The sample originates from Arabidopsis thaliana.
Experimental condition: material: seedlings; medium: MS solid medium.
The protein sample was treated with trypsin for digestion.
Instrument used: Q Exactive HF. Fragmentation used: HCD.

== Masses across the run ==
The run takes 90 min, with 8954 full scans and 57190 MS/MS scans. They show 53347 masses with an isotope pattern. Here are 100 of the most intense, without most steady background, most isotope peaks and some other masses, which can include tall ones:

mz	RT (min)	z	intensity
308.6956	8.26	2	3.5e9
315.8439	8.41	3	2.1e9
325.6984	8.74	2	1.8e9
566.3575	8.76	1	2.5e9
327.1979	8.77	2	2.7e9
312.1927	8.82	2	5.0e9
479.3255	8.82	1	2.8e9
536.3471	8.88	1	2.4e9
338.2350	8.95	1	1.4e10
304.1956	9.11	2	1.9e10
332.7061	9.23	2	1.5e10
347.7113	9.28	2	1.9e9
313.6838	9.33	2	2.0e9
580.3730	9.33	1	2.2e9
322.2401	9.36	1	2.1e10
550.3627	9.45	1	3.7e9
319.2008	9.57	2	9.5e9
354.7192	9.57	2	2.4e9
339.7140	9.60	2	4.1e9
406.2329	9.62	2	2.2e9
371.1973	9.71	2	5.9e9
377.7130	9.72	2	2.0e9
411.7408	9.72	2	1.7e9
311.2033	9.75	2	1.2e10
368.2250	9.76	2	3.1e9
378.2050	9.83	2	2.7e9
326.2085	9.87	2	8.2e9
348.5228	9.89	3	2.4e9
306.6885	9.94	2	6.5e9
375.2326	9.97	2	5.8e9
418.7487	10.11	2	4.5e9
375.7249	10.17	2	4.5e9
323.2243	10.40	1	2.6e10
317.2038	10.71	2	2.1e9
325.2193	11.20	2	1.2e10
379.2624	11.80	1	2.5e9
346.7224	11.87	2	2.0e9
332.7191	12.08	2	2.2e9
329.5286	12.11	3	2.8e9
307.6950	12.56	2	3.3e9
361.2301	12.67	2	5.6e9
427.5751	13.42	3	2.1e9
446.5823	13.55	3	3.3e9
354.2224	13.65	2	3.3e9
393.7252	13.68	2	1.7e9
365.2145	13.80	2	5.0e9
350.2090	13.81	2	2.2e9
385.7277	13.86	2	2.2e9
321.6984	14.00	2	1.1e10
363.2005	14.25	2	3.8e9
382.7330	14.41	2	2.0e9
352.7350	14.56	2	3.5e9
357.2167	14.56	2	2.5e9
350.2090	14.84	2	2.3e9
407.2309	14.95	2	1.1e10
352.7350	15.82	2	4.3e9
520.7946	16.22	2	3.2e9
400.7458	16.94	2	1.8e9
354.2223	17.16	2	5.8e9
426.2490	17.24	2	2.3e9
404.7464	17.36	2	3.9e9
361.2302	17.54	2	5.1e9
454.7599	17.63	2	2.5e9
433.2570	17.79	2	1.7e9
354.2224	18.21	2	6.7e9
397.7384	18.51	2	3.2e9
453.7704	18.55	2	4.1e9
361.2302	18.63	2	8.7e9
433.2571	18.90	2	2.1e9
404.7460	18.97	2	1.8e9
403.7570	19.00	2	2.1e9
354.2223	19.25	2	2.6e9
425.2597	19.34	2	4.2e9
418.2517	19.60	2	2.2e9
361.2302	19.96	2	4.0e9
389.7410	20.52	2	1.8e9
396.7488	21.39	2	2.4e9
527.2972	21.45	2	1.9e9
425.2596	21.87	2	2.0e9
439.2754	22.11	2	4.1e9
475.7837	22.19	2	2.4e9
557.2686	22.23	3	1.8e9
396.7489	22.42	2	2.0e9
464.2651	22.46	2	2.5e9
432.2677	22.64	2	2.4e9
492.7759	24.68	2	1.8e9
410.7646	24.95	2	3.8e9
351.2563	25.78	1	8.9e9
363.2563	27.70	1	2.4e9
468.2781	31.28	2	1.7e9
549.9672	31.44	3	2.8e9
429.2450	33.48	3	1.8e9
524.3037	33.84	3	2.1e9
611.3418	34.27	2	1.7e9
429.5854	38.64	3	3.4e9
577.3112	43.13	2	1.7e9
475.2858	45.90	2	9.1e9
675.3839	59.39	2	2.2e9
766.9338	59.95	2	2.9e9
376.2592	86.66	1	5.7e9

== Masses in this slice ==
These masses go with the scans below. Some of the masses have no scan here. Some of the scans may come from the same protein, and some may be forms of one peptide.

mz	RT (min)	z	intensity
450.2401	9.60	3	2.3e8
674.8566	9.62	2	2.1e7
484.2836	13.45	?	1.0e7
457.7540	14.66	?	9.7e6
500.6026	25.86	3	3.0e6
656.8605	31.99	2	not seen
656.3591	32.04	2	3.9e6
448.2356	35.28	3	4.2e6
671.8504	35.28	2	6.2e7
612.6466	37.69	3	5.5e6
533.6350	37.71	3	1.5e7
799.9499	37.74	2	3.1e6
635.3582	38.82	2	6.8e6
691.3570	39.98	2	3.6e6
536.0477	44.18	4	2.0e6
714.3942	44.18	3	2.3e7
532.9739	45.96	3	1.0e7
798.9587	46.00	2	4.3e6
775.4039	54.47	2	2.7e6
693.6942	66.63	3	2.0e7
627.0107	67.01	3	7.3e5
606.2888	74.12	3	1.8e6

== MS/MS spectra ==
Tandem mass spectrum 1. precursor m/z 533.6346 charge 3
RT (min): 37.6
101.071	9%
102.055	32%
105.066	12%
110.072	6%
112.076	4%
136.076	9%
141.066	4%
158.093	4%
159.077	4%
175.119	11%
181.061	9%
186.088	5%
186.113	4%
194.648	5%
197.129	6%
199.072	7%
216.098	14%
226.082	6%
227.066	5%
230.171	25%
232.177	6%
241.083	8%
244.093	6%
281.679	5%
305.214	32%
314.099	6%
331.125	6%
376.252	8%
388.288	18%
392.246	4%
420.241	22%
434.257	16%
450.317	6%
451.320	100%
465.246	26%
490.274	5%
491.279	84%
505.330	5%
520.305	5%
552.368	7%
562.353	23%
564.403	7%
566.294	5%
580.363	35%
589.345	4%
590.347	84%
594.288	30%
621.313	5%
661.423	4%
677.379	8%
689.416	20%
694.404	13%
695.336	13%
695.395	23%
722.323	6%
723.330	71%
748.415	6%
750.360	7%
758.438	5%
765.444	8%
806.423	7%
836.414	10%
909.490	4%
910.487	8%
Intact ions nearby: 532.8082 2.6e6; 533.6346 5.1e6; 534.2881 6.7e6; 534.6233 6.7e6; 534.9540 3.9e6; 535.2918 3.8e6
Likeliest peptide: [TMTpro]-ADVVSQDEK[TMTpro]
Confidence in the match: 99%
Source protein: 3-dehydroquinate synthase, chloroplastic (DHQS, Q8VYV7)
Peaks accounted for: 451.32 y1; 590.35 b3; 491.28 b2; 580.36 y2; 102.06 immonium E; 305.21 tag ion; 562.35 a3; 695.40 y3; 689.42 b4; 216.10 internal SQ; 101.07 immonium Q; 910.49 y5; 677.38 y3-H2O; 376.25 b1; 806.42 y4-NH3; 244.09 internal QD; 331.13 internal SQD; 281.68 y2-H2O^2+; 758.44 b5-H2O; 661.42 a4
Another precursor seems to contribute: [TMTpro]-C[Carbamidomethyl]EEIANEK[TMTpro]/3 at m/z 534.29, with 594.29 b2; 694.40 y3; 723.33 b3; 765.44 y4; 836.41 b4

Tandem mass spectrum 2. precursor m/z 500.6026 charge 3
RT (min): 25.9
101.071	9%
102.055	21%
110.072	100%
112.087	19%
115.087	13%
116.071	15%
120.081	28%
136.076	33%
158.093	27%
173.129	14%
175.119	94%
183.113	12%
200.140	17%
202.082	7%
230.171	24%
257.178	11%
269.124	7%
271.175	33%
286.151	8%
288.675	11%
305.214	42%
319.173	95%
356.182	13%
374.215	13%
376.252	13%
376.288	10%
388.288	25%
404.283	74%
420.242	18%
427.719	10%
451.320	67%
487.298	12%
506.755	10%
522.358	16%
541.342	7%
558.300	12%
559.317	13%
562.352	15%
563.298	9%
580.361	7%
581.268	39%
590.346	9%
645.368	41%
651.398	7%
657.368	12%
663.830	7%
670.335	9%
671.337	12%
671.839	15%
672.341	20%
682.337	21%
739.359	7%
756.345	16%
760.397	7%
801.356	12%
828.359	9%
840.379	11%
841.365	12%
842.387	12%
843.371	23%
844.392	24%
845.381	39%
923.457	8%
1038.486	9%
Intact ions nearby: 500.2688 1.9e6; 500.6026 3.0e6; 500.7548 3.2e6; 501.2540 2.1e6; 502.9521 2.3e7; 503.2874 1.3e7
Likeliest peptide: [TMTpro]-RDYDGTLAQR as its M+1 isotope
Confidence in the match: 99%
Source protein: ATP-dependent Clp protease proteolytic subunit-related protein 1, chloroplastic (CLPR1, Q9XJ35)
Peaks accounted for: 175.12 y1; 305.21 tag ion; 645.37 y6; 136.08 immonium Y; 158.09 y1-NH3; 112.09 immonium R-NH3; 374.22 y3; 559.32 b2-NH3; 487.30 y4; 288.68 b2^2+; 506.76 b6^2+; 427.72 b4^2+; 563.30 b7^2+; 101.07 immonium Q; 1038.49 y9; 923.46 y8; 286.15 y2-NH3; 760.40 y7

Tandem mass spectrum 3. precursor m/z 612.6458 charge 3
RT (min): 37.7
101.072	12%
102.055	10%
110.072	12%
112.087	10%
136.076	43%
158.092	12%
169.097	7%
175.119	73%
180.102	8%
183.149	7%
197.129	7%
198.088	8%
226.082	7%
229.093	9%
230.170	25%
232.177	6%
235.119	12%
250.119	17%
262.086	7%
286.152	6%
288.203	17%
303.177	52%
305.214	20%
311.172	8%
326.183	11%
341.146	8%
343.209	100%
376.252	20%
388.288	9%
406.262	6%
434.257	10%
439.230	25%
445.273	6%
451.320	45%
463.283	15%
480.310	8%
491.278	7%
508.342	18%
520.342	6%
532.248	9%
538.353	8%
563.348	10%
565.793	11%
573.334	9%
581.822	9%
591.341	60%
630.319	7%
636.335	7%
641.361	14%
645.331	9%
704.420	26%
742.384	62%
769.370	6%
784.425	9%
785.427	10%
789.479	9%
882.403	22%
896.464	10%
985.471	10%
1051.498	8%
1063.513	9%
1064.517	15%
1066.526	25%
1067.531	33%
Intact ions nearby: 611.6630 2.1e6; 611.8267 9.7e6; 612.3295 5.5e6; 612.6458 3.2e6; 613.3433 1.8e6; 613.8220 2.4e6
Likeliest peptide: [TMTpro]-ASQLM[Oxidation]NEPLNDQR
Confidence in the match: 99%
Source protein: 3-dehydroquinate synthase, chloroplastic (DHQS, Q8VYV7)
Peaks accounted for: 175.12 y1; 742.38 y6; 591.34 b3; 303.18 y2; 704.42 b4; 376.25 b1; 305.21 tag ion; 463.28 b2; 158.09 y1-NH3; 101.07 immonium Q; 985.47 y8; 563.35 a3; 112.09 immonium R-NH3; 102.06 immonium E; 645.33 y5; 532.25 y4; 573.33 b3-H2O; 341.15 internal NEP; 445.27 b2-H2O; 286.15 y2-NH3

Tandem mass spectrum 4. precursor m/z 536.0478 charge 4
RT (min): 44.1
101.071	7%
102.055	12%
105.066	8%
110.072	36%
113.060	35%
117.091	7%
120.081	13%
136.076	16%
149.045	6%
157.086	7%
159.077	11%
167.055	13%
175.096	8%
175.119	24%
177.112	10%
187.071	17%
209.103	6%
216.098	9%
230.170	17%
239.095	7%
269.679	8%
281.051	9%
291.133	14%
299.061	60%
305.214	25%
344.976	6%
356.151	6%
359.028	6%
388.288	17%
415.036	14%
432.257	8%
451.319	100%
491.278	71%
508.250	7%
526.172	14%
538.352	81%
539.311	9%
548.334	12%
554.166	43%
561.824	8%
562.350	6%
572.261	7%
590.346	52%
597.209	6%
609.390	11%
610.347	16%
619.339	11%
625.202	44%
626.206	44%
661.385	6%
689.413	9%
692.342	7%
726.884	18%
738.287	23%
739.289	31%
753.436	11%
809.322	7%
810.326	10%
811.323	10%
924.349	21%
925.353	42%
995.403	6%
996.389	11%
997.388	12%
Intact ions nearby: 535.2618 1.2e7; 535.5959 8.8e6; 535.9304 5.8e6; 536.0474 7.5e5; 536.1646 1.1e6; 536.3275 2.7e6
Compared with scan 1, the neutral mass is about 542.28 Da heavier. The peaks in common include that scan's b2, b3 and b4.
Likeliest peptide: [TMTpro]-ADVVSQDEK[TMTpro]ESGLR
Confidence in the match: 99%
Source protein: 3-dehydroquinate synthase, chloroplastic (DHQS, Q8VYV7)
Peaks accounted for: 491.28 b2; 590.35 b3; 305.21 tag ion; 175.12 y1; 726.88 y10^2+; 102.06 immonium E; 619.34 y8^2+; 689.41 b4; 432.26 y4; 561.82 y7^2+; 101.07 immonium Q; 562.35 a3

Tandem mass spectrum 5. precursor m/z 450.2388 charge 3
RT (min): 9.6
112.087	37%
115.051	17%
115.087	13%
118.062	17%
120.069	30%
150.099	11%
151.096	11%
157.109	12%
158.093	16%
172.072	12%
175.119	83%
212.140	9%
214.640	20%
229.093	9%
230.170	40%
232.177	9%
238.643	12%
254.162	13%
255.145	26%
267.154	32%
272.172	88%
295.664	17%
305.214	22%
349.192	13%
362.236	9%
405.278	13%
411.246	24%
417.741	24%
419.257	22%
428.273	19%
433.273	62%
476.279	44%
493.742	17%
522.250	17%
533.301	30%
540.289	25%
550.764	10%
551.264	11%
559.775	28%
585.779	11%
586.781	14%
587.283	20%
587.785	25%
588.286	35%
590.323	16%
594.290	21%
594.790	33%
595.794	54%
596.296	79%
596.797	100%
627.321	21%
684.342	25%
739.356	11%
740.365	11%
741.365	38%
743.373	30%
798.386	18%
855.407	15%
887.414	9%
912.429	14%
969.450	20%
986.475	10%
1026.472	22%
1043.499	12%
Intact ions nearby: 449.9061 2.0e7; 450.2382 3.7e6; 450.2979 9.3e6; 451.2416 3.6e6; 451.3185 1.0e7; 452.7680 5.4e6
Likeliest peptide: [TMTpro]-GGGGGGGSERPR as its M+1 isotope
Confidence in the match: 99%
Source protein: ATP-dependent Clp protease proteolytic subunit-related protein 1, chloroplastic (CLPR1, Q9XJ35)
Peaks accounted for: 272.17 y2; 175.12 y1; 476.28 b3; 741.37 y7-NH3; 112.09 immonium R-NH3; 533.30 b4; 255.15 y2-NH3; 540.29 y4-NH3; 684.34 y6-NH3; 411.25 y3-NH3; 305.21 tag ion; 419.26 b2; 627.32 y5-NH3; 969.45 y11-NH3; 214.64 y3^2+; 428.27 y3; 798.39 y8-NH3; 493.74 y11^2+; 158.09 y1-NH3; 590.32 b5; 855.41 y9-NH3; 912.43 y10-NH3; 254.16 y2-H2O; 172.07 internal GGG; 157.11 y1-H2O; 986.48 y11; 229.09 internal GGGG; 362.24 b1

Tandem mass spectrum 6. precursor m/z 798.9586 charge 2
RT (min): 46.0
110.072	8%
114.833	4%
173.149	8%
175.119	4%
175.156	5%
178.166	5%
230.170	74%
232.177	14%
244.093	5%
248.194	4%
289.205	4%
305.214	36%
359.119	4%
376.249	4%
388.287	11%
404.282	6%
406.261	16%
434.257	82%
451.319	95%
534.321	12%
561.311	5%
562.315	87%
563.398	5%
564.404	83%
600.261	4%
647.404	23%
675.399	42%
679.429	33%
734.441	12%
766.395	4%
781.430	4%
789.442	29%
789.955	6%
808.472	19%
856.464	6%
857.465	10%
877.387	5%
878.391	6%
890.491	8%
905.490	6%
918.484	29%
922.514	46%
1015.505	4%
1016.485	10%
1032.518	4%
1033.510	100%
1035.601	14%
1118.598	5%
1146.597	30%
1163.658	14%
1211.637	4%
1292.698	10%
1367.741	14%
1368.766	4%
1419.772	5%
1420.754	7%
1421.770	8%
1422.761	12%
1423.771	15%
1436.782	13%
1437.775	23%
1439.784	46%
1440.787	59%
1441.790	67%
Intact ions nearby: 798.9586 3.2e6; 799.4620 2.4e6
Likeliest peptide: [TMTpro]-EQINEDIK[TMTpro]
Confidence in the match: 99%
Source protein: ATP-dependent Clp protease proteolytic subunit-related protein 1, chloroplastic (CLPR1, Q9XJ35)
Peaks accounted for: 1033.51 b6; 451.32 y1; 562.32 b2; 564.40 y2; 434.26 b1; 922.51 y5; 675.40 b3; 305.21 tag ion; 679.43 y3; 1146.60 b7; 789.44 b4; 918.48 b5; 647.40 a3; 808.47 y4; 406.26 a1; 1035.60 y6; 1163.66 y7; 534.32 a2; 1016.49 b6-NH3; 890.49 a5; 789.96 prec-H2O^2+; 905.49 y5-NH3; 1118.60 a7; 244.09 internal NE; 1015.51 b6-H2O; 359.12 internal NED

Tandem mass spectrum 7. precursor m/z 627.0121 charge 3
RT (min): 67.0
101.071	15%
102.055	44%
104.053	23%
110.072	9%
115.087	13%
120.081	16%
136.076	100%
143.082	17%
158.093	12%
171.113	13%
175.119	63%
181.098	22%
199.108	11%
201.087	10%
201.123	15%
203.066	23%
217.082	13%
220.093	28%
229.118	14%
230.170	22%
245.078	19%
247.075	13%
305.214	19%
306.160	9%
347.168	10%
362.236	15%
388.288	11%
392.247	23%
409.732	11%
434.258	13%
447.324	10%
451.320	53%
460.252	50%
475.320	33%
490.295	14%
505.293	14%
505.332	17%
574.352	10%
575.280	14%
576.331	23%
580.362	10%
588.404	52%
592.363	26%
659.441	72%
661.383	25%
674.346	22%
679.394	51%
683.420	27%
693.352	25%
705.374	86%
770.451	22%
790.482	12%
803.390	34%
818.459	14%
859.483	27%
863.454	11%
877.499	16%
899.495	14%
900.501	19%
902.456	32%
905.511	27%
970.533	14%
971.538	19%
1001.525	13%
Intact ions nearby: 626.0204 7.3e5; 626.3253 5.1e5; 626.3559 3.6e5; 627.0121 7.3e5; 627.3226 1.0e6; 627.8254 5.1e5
Likeliest peptide: [TMTpro]-SISSPTVVEVDLGDR as its M+1 isotope
Confidence in the match: 99%
Source protein: 3-dehydroquinate synthase, chloroplastic (DHQS, Q8VYV7)
Peaks accounted for: 175.12 y1; 679.39 b4; 460.25 y4; 102.06 immonium E; 803.39 y7; 902.46 y8; 859.48 b6-H2O; 592.36 b3; 661.38 b4-H2O; 392.25 b1; 674.35 y6; 305.21 tag ion; 505.33 b2; 877.50 b6; 575.28 y5; 1001.53 y9; 158.09 y1-NH3; 347.17 y3; 574.35 b3-H2O

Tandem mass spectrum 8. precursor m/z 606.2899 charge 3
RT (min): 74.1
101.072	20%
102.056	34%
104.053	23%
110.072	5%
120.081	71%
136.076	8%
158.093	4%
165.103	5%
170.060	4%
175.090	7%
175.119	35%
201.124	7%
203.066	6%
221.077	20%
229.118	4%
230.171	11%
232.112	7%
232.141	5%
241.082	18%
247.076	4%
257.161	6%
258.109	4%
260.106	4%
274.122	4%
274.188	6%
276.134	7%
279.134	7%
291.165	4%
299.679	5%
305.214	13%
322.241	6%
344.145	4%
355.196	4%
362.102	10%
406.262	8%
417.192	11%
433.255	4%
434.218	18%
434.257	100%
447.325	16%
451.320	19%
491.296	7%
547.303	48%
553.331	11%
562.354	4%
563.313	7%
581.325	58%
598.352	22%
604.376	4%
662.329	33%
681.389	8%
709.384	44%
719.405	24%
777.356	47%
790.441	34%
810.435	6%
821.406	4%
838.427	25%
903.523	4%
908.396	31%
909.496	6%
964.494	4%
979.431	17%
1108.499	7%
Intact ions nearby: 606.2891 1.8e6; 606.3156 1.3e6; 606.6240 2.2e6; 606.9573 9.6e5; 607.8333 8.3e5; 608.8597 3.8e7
Likeliest peptide: [TMTpro]-EFQEAMDDIC[Carbamidomethyl]VR
Confidence in the match: 99%
Source protein: External alternative NAD(P)H-ubiquinone oxidoreductase B2, mitochondrial (NDB2, Q94BV7)
Peaks accounted for: 434.26 b1; 120.08 immonium F; 581.33 b2; 547.30 y4; 777.36 y6; 709.38 b3; 175.12 y1; 102.06 immonium E; 662.33 y5; 908.40 y7; 838.43 b4; 104.05 immonium M; 101.07 immonium Q; 434.22 y3; 979.43 y8; 305.21 tag ion; 553.33 a2; 417.19 y3-NH3; 362.10 internal MDD; 406.26 a1; 681.39 a3; 232.11 internal C[Carbamidomethyl]V-CO; 276.13 internal FQ; 563.31 b2-H2O; 201.12 internal DI-CO; 810.44 a4; 274.19 y2; 257.16 y2-NH3; 158.09 y1-NH3; 247.08 internal MD; 274.12 internal IC[Carbamidomethyl]; 229.12 internal DI; 344.15 internal DDI; 260.11 internal C[Carbamidomethyl]V; 821.41 b4-NH3; 258.11 internal QE

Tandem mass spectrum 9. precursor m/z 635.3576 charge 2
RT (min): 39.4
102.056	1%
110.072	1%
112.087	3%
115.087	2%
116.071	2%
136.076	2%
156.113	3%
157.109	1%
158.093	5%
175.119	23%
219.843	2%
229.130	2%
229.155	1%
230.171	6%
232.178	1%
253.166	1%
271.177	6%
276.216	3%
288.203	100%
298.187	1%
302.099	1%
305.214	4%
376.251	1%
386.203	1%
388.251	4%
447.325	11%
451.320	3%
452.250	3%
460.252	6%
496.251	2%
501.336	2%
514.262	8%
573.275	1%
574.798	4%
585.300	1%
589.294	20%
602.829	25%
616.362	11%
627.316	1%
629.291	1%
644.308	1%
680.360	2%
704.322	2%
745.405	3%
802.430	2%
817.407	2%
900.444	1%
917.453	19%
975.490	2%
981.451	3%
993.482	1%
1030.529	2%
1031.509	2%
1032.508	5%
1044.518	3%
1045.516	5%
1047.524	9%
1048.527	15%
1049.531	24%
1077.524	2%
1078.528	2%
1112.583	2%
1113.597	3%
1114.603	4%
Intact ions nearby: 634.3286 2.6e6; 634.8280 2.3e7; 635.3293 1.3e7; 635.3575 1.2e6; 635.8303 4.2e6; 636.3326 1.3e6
Likeliest peptide: [TMTpro]-AVVAESYAR
Confidence in the match: 90%
Source protein: 3-isopropylmalate dehydratase small subunit 3 (SSU3, Q9LYT7)
Peaks accounted for: 175.12 y1; 447.33 a2; 158.09 y1-NH3; 305.21 tag ion; 112.09 immonium R-NH3; 229.13 y2-NH3; 496.25 y4; 136.08 immonium Y; 157.11 y1-H2O; 102.06 immonium E; 376.25 b1

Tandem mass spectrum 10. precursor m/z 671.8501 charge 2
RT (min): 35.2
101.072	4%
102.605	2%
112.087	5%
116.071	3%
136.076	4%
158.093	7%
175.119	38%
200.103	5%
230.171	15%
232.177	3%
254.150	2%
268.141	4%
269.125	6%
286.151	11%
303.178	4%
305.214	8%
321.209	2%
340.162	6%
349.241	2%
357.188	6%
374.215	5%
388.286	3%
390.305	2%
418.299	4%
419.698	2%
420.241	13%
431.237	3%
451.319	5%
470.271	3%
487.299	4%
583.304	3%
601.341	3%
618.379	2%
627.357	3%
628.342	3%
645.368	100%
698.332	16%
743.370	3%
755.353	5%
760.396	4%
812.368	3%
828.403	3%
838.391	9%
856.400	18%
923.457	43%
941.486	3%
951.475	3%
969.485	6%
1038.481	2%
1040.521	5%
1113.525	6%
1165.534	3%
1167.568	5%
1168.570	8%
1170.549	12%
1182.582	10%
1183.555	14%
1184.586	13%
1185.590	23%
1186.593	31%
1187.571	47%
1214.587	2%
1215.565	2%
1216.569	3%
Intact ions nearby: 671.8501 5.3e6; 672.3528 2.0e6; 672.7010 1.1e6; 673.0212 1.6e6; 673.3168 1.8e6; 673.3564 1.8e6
Likeliest peptide: [TMTpro]-DYDGTLAQR
Confidence in the match: 99%
Source protein: ATP-dependent Clp protease proteolytic subunit-related protein 1, chloroplastic (CLPR1, Q9XJ35)
Peaks accounted for: 645.37 y6; 923.46 y8; 175.12 y1; 856.40 b5; 698.33 b3; 420.24 b1; 286.15 y2-NH3; 838.39 b5-H2O; 305.21 tag ion; 1168.57 b8; 158.09 y1-NH3; 969.49 b6; 357.19 y3-NH3; 112.09 immonium R-NH3; 374.22 y3; 1040.52 b7; 200.10 internal AQ; 755.35 b4; 303.18 y2; 487.30 y4; 760.40 y7; 101.07 immonium Q; 136.08 immonium Y; 628.34 y6-NH3; 470.27 y4-NH3; 583.30 b2; 743.37 y7-NH3; 951.48 b6-H2O; 627.36 y6-H2O; 828.40 a5; 941.49 a6

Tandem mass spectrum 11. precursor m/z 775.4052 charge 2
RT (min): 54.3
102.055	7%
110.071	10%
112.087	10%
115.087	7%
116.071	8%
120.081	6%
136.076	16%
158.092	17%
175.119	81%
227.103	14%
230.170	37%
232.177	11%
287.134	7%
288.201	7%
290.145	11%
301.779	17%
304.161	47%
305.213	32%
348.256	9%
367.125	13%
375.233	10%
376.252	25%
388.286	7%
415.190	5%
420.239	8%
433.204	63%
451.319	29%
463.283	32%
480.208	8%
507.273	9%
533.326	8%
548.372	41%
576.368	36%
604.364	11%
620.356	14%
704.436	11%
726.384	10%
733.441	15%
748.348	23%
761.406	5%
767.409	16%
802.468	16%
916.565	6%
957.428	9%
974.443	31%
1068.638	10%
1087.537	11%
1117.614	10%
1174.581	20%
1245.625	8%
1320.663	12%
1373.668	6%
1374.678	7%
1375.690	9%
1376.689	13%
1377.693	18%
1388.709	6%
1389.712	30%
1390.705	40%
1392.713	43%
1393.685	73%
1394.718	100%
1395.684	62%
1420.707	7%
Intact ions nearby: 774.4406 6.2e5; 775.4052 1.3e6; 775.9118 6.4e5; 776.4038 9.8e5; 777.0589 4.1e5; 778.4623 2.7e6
Likeliest peptide: [TMTpro]-ASLPELSDEER
Confidence in the match: 99%
Source protein: External alternative NAD(P)H-ubiquinone oxidoreductase B2, mitochondrial (NDB2, Q94BV7)
Peaks accounted for: 175.12 y1; 433.20 y3; 304.16 y2; 548.37 a3; 576.37 b3; 305.21 tag ion; 463.28 b2; 974.44 y8; 376.25 b1; 748.35 y6; 1377.69 b10 2nd isotope; 158.09 y1-NH3; 802.47 b5; 1376.69 b10 isotope; 1087.54 y9; 112.09 immonium R-NH3; 1117.61 b8; 1375.69 b10; 957.43 y8-NH3; 348.26 a1; 287.13 y2-NH3; 102.06 immonium E; 415.19 y3-H2O

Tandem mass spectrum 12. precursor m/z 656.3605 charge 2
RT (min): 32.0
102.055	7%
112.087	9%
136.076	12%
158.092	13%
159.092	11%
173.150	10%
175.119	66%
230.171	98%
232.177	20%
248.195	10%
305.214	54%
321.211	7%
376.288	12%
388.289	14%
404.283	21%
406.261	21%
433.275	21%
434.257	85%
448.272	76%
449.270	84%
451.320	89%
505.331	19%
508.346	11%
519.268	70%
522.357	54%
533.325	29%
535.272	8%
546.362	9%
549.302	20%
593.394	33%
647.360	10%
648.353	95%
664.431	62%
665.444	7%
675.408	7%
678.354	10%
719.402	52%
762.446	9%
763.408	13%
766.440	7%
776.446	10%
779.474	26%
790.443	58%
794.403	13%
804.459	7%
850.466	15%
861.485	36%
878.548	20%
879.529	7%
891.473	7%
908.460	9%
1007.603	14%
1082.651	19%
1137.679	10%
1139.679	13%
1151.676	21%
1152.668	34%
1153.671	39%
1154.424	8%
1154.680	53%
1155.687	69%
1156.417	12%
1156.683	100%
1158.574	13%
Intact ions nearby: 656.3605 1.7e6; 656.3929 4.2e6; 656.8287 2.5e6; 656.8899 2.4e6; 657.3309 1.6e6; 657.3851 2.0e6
Likeliest peptide: [TMTpro]-VTEESISSR
Confidence in the match: 90%
Source protein: ATP-dependent Clp protease proteolytic subunit-related protein 1, chloroplastic (CLPR1, Q9XJ35)
Peaks accounted for: 175.12 y1; 305.21 tag ion; 404.28 b1; 549.30 y5; 505.33 b2; 763.41 b4; 158.09 y1-NH3; 376.29 a1; 647.36 prec-H2O^2+; 112.09 immonium R-NH3; 102.06 immonium E

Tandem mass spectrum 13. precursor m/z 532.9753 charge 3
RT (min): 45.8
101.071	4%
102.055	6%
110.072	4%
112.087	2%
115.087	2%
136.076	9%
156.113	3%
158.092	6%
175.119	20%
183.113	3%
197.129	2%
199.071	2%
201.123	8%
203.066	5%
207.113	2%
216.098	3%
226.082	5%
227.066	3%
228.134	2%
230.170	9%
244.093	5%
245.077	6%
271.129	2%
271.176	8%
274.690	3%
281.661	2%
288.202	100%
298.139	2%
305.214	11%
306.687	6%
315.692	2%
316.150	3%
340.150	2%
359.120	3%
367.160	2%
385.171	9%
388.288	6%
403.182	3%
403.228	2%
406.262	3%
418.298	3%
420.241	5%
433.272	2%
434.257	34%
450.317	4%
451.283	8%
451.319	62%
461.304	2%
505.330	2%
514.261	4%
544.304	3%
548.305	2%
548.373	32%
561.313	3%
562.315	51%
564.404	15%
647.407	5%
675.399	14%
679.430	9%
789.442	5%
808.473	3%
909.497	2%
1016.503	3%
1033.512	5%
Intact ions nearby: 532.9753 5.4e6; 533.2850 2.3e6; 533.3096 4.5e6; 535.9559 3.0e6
The same neutral mass as scan 6, in a different charge state and at about the same time. Shared peaks include scan 6's b2, b3, b4, b6, y1, y2, y3 and y4.
Likeliest peptide: [TMTpro]-EQINEDIK[TMTpro]
Confidence in the match: 99%
Source protein: ATP-dependent Clp protease proteolytic subunit-related protein 1, chloroplastic (CLPR1, Q9XJ35)
Peaks accounted for: 451.32 y1; 562.32 b2; 434.26 b1; 564.40 y2; 675.40 b3; 305.21 tag ion; 679.43 y3; 102.06 immonium E; 1033.51 b6; 647.41 a3; 789.44 b4; 101.07 immonium Q; 544.30 b2-H2O; 406.26 a1; 808.47 y4; 359.12 internal NED

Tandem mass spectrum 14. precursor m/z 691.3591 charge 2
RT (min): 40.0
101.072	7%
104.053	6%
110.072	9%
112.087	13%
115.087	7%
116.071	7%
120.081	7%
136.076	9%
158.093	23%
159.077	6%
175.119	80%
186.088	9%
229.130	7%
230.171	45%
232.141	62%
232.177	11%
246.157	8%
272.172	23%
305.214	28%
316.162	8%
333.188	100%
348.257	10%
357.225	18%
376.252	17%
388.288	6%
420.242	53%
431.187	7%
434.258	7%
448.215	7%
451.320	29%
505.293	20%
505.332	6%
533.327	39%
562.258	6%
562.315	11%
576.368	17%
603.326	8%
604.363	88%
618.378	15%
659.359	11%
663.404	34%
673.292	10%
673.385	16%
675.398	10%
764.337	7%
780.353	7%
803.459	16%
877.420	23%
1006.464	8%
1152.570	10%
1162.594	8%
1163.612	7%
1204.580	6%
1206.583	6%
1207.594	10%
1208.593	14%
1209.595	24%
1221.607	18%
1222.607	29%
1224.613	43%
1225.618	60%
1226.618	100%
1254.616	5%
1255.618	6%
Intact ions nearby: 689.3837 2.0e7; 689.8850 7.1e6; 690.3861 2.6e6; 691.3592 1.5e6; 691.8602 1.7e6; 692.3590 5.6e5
Likeliest peptide: [TMTpro]-AELGQMDSAR
Confidence in the match: 99%
Source protein: Peptidyl-prolyl cis-trans isomerase FKBP42 (FKBP42, Q9LDC0)
Peaks accounted for: 333.19 y3; 175.12 y1; 305.21 tag ion; 877.42 y8; 158.09 y1-NH3; 505.29 b2; 376.25 b1; 803.46 b5; 618.38 b3; 1208.59 b9 isotope; 112.09 immonium R-NH3; 675.40 b4; 348.26 a1; 1207.59 b9; 1006.46 y9; 246.16 y2; 316.16 y3-NH3; 101.07 immonium Q; 764.34 y7; 431.19 y4-NH3; 229.13 y2-NH3; 448.22 y4; 104.05 immonium M

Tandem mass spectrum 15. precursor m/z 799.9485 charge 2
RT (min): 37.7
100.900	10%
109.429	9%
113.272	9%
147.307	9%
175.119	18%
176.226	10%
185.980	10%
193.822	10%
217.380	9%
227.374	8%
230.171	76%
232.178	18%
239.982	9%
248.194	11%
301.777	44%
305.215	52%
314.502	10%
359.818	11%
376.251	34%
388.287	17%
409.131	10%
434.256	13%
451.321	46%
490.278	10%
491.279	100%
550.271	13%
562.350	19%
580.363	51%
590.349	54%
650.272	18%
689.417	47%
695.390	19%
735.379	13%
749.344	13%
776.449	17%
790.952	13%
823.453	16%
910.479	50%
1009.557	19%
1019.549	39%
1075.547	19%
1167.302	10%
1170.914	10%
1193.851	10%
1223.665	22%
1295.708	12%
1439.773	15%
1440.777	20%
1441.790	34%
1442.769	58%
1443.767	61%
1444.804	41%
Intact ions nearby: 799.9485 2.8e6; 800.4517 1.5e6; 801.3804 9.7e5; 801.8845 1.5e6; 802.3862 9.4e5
The same neutral mass as scan 1, at another charge and at about the same time. The peaks in common include scan 1's b1, b2, b3, b4, y1, y2, y3 and y5.
Likeliest peptide: [TMTpro]-ADVVSQDEK[TMTpro]
Confidence in the match: 99%
Source protein: 3-dehydroquinate synthase, chloroplastic (DHQS, Q8VYV7)
Peaks accounted for: 491.28 b2; 590.35 b3; 305.22 tag ion; 580.36 y2; 910.48 y5; 689.42 b4; 451.32 y1; 376.25 b1; 562.35 a3; 1009.56 y6; 695.39 y3; 776.45 b5; 823.45 y4; 790.95 prec-H2O^2+

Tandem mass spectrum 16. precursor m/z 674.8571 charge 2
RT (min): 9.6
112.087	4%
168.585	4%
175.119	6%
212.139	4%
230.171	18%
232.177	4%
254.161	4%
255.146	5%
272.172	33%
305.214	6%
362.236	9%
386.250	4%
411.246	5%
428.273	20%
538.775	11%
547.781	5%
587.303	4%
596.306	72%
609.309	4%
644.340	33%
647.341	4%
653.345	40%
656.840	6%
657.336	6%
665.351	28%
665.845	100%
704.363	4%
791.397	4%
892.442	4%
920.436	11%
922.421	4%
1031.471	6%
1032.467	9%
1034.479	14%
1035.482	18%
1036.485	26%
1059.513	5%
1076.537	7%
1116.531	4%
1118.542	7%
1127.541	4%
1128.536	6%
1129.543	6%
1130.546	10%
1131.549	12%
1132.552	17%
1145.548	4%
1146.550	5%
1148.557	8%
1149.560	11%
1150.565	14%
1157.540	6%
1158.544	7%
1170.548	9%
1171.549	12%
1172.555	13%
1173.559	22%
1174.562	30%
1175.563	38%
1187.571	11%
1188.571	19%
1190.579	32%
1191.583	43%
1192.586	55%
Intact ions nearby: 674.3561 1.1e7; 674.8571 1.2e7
Likeliest peptide: [TMTpro]-GGGGGGGSERPR as its M+1 isotope
Confidence in the match: 99%
Source protein: ATP-dependent Clp protease proteolytic subunit-related protein 1, chloroplastic (CLPR1, Q9XJ35)
Peaks accounted for: 665.85 prec-NH3^2+; 644.34 y5; 272.17 y2; 665.35 prec-H2O^2+; 428.27 y3; 920.44 b9; 538.78 b10^2+; 362.24 b1; 1076.54 b10; 175.12 y1; 305.21 tag ion; 411.25 y3-NH3; 255.15 y2-NH3; 1059.51 b10-NH3; 254.16 y2-H2O; 704.36 b7; 892.44 a9; 587.30 b11^2+; 112.09 immonium R-NH3; 791.40 b8; 647.34 b6

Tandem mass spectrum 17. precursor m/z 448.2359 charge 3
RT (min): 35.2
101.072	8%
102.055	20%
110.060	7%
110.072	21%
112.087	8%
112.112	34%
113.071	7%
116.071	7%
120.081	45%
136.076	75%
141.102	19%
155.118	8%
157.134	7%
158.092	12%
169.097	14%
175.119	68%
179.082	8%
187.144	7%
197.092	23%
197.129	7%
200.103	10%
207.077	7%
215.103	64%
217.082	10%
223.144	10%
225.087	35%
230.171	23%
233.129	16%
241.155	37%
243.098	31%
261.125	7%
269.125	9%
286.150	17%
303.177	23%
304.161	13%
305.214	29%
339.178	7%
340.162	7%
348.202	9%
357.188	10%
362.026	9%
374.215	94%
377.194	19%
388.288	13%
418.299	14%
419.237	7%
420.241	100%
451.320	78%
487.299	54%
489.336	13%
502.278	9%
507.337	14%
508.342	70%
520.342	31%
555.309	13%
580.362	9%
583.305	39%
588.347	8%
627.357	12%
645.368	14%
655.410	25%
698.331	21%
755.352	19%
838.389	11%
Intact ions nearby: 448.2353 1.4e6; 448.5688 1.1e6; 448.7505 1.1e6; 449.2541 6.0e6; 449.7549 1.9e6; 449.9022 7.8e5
The same neutral mass as scan 10, in a different charge state and at about the same time. Shared peaks include scan 10's b2, b3, b4, y1, y2, y3, y4 and y6.
Likeliest peptide: [TMTpro]-DYDGTLAQR
Confidence in the match: 99%
Source protein: ATP-dependent Clp protease proteolytic subunit-related protein 1, chloroplastic (CLPR1, Q9XJ35)
Peaks accounted for: 420.24 b1; 374.22 y3; 136.08 immonium Y; 175.12 y1; 487.30 y4; 583.31 b2; 305.21 tag ion; 303.18 y2; 698.33 b3; 755.35 b4; 286.15 y2-NH3; 645.37 y6; 555.31 a2; 627.36 y6-H2O; 158.09 y1-NH3; 838.39 b5-H2O; 357.19 y3-NH3; 588.35 y5; 101.07 immonium Q; 112.09 immonium R-NH3

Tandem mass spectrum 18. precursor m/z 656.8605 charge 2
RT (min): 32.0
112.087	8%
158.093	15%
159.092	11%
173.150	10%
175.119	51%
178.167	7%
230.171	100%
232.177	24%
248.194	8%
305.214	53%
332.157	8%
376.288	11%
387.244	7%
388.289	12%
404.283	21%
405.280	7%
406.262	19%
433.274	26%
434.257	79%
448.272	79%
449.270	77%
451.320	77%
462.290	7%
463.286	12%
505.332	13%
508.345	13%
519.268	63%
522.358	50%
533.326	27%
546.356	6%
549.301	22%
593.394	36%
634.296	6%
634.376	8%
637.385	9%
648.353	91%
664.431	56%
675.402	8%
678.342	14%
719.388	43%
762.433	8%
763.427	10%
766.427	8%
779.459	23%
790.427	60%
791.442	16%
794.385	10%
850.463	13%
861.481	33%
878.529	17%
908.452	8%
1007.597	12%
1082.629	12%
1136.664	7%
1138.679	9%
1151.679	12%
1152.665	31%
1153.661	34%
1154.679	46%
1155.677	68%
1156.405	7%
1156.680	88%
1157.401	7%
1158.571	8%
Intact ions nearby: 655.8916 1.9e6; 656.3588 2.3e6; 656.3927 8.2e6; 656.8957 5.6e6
Likeliest peptide: [TMTpro]-VTEESISSR as its M+1 isotope
Confidence in the match: 85%
Alternatives: another sequence or form (confidence 15%)
Source protein: ATP-dependent Clp protease proteolytic subunit-related protein 1, chloroplastic (CLPR1, Q9XJ35)
Peaks accounted for: 305.21 tag ion; 175.12 y1; 549.30 y5; 404.28 b1; 158.09 y1-NH3; 678.34 y6; 505.33 b2; 850.46 b5; 376.29 a1; 763.43 b4; 112.09 immonium R-NH3; 332.16 y3-NH3; 634.38 b3

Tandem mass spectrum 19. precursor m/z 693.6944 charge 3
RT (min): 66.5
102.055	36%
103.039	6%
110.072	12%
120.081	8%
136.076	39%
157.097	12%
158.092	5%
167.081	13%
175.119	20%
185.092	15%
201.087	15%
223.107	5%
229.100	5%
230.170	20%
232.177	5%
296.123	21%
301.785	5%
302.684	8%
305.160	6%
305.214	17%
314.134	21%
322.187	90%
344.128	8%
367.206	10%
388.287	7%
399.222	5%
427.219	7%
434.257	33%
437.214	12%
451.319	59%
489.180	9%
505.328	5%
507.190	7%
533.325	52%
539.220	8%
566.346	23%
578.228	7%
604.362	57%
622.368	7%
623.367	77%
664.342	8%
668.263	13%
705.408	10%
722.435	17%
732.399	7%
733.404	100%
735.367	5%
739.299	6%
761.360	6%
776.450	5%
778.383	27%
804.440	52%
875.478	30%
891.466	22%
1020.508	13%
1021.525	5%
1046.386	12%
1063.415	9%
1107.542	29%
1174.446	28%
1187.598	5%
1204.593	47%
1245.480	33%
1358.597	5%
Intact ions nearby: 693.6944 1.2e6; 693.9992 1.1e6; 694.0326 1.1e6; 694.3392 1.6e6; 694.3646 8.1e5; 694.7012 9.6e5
Likeliest peptide: [TMTpro]-EVAEAAPSEINNIDFR
Confidence in the match: 99%
Source protein: Phospholipid:diacylglycerol acyltransferase 1 (PDAT1, Q9FNA9)
Peaks accounted for: 733.40 b4; 322.19 y2; 604.36 b3; 804.44 b5; 533.33 b2; 1204.59 y10; 102.06 immonium E; 434.26 b1; 875.48 b6; 1107.54 y9; 778.38 y6; 891.47 y7; 314.13 internal PSE; 296.12 internal PSE-H2O; 175.12 y1; 305.21 tag ion; 201.09 internal AE; 185.09 internal PS; 1020.51 y8; 167.08 internal PS-H2O; 157.10 internal PS-CO; 437.21 y3; 705.41 a4; 664.34 y5; 120.08 immonium F; 427.22 internal PSEI; 305.16 y2-NH3; 761.36 y6-NH3; 776.45 a5; 505.33 a2; 158.09 y1-NH3

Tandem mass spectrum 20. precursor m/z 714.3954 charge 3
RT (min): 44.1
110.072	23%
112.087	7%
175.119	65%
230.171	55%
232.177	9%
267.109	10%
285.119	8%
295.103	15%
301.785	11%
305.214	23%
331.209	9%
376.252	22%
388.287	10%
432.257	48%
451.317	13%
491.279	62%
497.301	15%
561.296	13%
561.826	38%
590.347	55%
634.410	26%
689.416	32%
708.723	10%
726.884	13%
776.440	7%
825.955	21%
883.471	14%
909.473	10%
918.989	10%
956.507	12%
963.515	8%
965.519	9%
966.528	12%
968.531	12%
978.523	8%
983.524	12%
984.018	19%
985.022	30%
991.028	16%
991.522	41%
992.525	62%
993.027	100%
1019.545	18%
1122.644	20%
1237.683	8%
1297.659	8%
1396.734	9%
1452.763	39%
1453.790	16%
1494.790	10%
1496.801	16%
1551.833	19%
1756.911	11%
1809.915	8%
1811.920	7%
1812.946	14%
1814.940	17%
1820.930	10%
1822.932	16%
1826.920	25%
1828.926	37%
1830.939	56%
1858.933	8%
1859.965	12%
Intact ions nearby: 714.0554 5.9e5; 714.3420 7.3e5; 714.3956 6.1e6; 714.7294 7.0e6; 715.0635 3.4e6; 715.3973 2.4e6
The same neutral mass as scan 4, at another charge and at about the same time. The peaks in common include that scan's b2, b3, b4, y1, y4, y7^2+ and y10^2+.
Likeliest peptide: [TMTpro]-ADVVSQDEK[TMTpro]ESGLR
Confidence in the match: 99%
Source protein: 3-dehydroquinate synthase, chloroplastic (DHQS, Q8VYV7)
Peaks accounted for: 175.12 y1; 491.28 b2; 590.35 b3; 432.26 y4; 1452.76 y10; 561.83 y7^2+; 689.42 b4; 305.21 tag ion; 376.25 b1; 825.96 y12^2+; 1122.64 y7; 1551.83 y11; 497.30 y6^2+; 883.47 y13^2+; 726.88 y10^2+; 561.30 y5; 708.72 prec-NH3^3+; 1237.68 y8; 112.09 immonium R-NH3

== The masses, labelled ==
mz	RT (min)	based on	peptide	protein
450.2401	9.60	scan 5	[TMTpro]-GGGGGGGSERPR as its M+1 isotope	CLPR1
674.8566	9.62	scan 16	[TMTpro]-GGGGGGGSERPR as its M+1 isotope	CLPR1
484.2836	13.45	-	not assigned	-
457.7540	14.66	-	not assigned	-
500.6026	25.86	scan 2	[TMTpro]-RDYDGTLAQR as its M+1 isotope	CLPR1
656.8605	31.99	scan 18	[TMTpro]-VTEESISSR as its M+1 isotope	CLPR1
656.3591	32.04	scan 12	[TMTpro]-VTEESISSR	CLPR1
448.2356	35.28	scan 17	[TMTpro]-DYDGTLAQR	CLPR1
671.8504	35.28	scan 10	[TMTpro]-DYDGTLAQR	CLPR1
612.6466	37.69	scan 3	[TMTpro]-ASQLM[Oxidation]NEPLNDQR	DHQS
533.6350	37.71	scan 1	[TMTpro]-ADVVSQDEK[TMTpro]	DHQS
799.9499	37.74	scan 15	[TMTpro]-ADVVSQDEK[TMTpro]	DHQS
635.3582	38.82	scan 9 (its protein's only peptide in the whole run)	[TMTpro]-AVVAESYAR	SSU3 (rests on one peptide)
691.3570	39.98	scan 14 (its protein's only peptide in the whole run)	[TMTpro]-AELGQMDSAR	FKBP42 (rests on one peptide)
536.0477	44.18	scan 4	[TMTpro]-ADVVSQDEK[TMTpro]ESGLR	DHQS
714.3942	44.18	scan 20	[TMTpro]-ADVVSQDEK[TMTpro]ESGLR	DHQS
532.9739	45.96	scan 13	[TMTpro]-EQINEDIK[TMTpro]	CLPR1
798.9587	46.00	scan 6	[TMTpro]-EQINEDIK[TMTpro]	CLPR1
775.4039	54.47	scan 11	[TMTpro]-ASLPELSDEER	NDB2
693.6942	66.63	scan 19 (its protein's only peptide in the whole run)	[TMTpro]-EVAEAAPSEINNIDFR	PDAT1 (rests on one peptide)
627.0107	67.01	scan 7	[TMTpro]-SISSPTVVEVDLGDR as its M+1 isotope	DHQS
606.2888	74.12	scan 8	[TMTpro]-EFQEAMDDIC[Carbamidomethyl]VR	NDB2

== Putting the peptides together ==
- Scans 1, 3, 4, 7, 15 and 20: 4 peptides of 3-dehydroquinate synthase, chloroplastic (DHQS, Q8VYV7). These scans cover residues 61-88 and 306-319 of its 442 residues.
- Scans 2, 5, 6, 10, 12, 13, 16, 17 and 18: 5 peptides of ATP-dependent Clp protease proteolytic subunit-related protein 1, chloroplastic (CLPR1, Q9XJ35). These scans cover residues 115-123, 155-166, 325-332 and 362-371 of its 387 residues.
- Scans 8 and 11: 2 peptides of External alternative NAD(P)H-ubiquinone oxidoreductase B2, mitochondrial (NDB2, Q94BV7). These scans cover residues 209-219 and 403-414 of its 582 residues.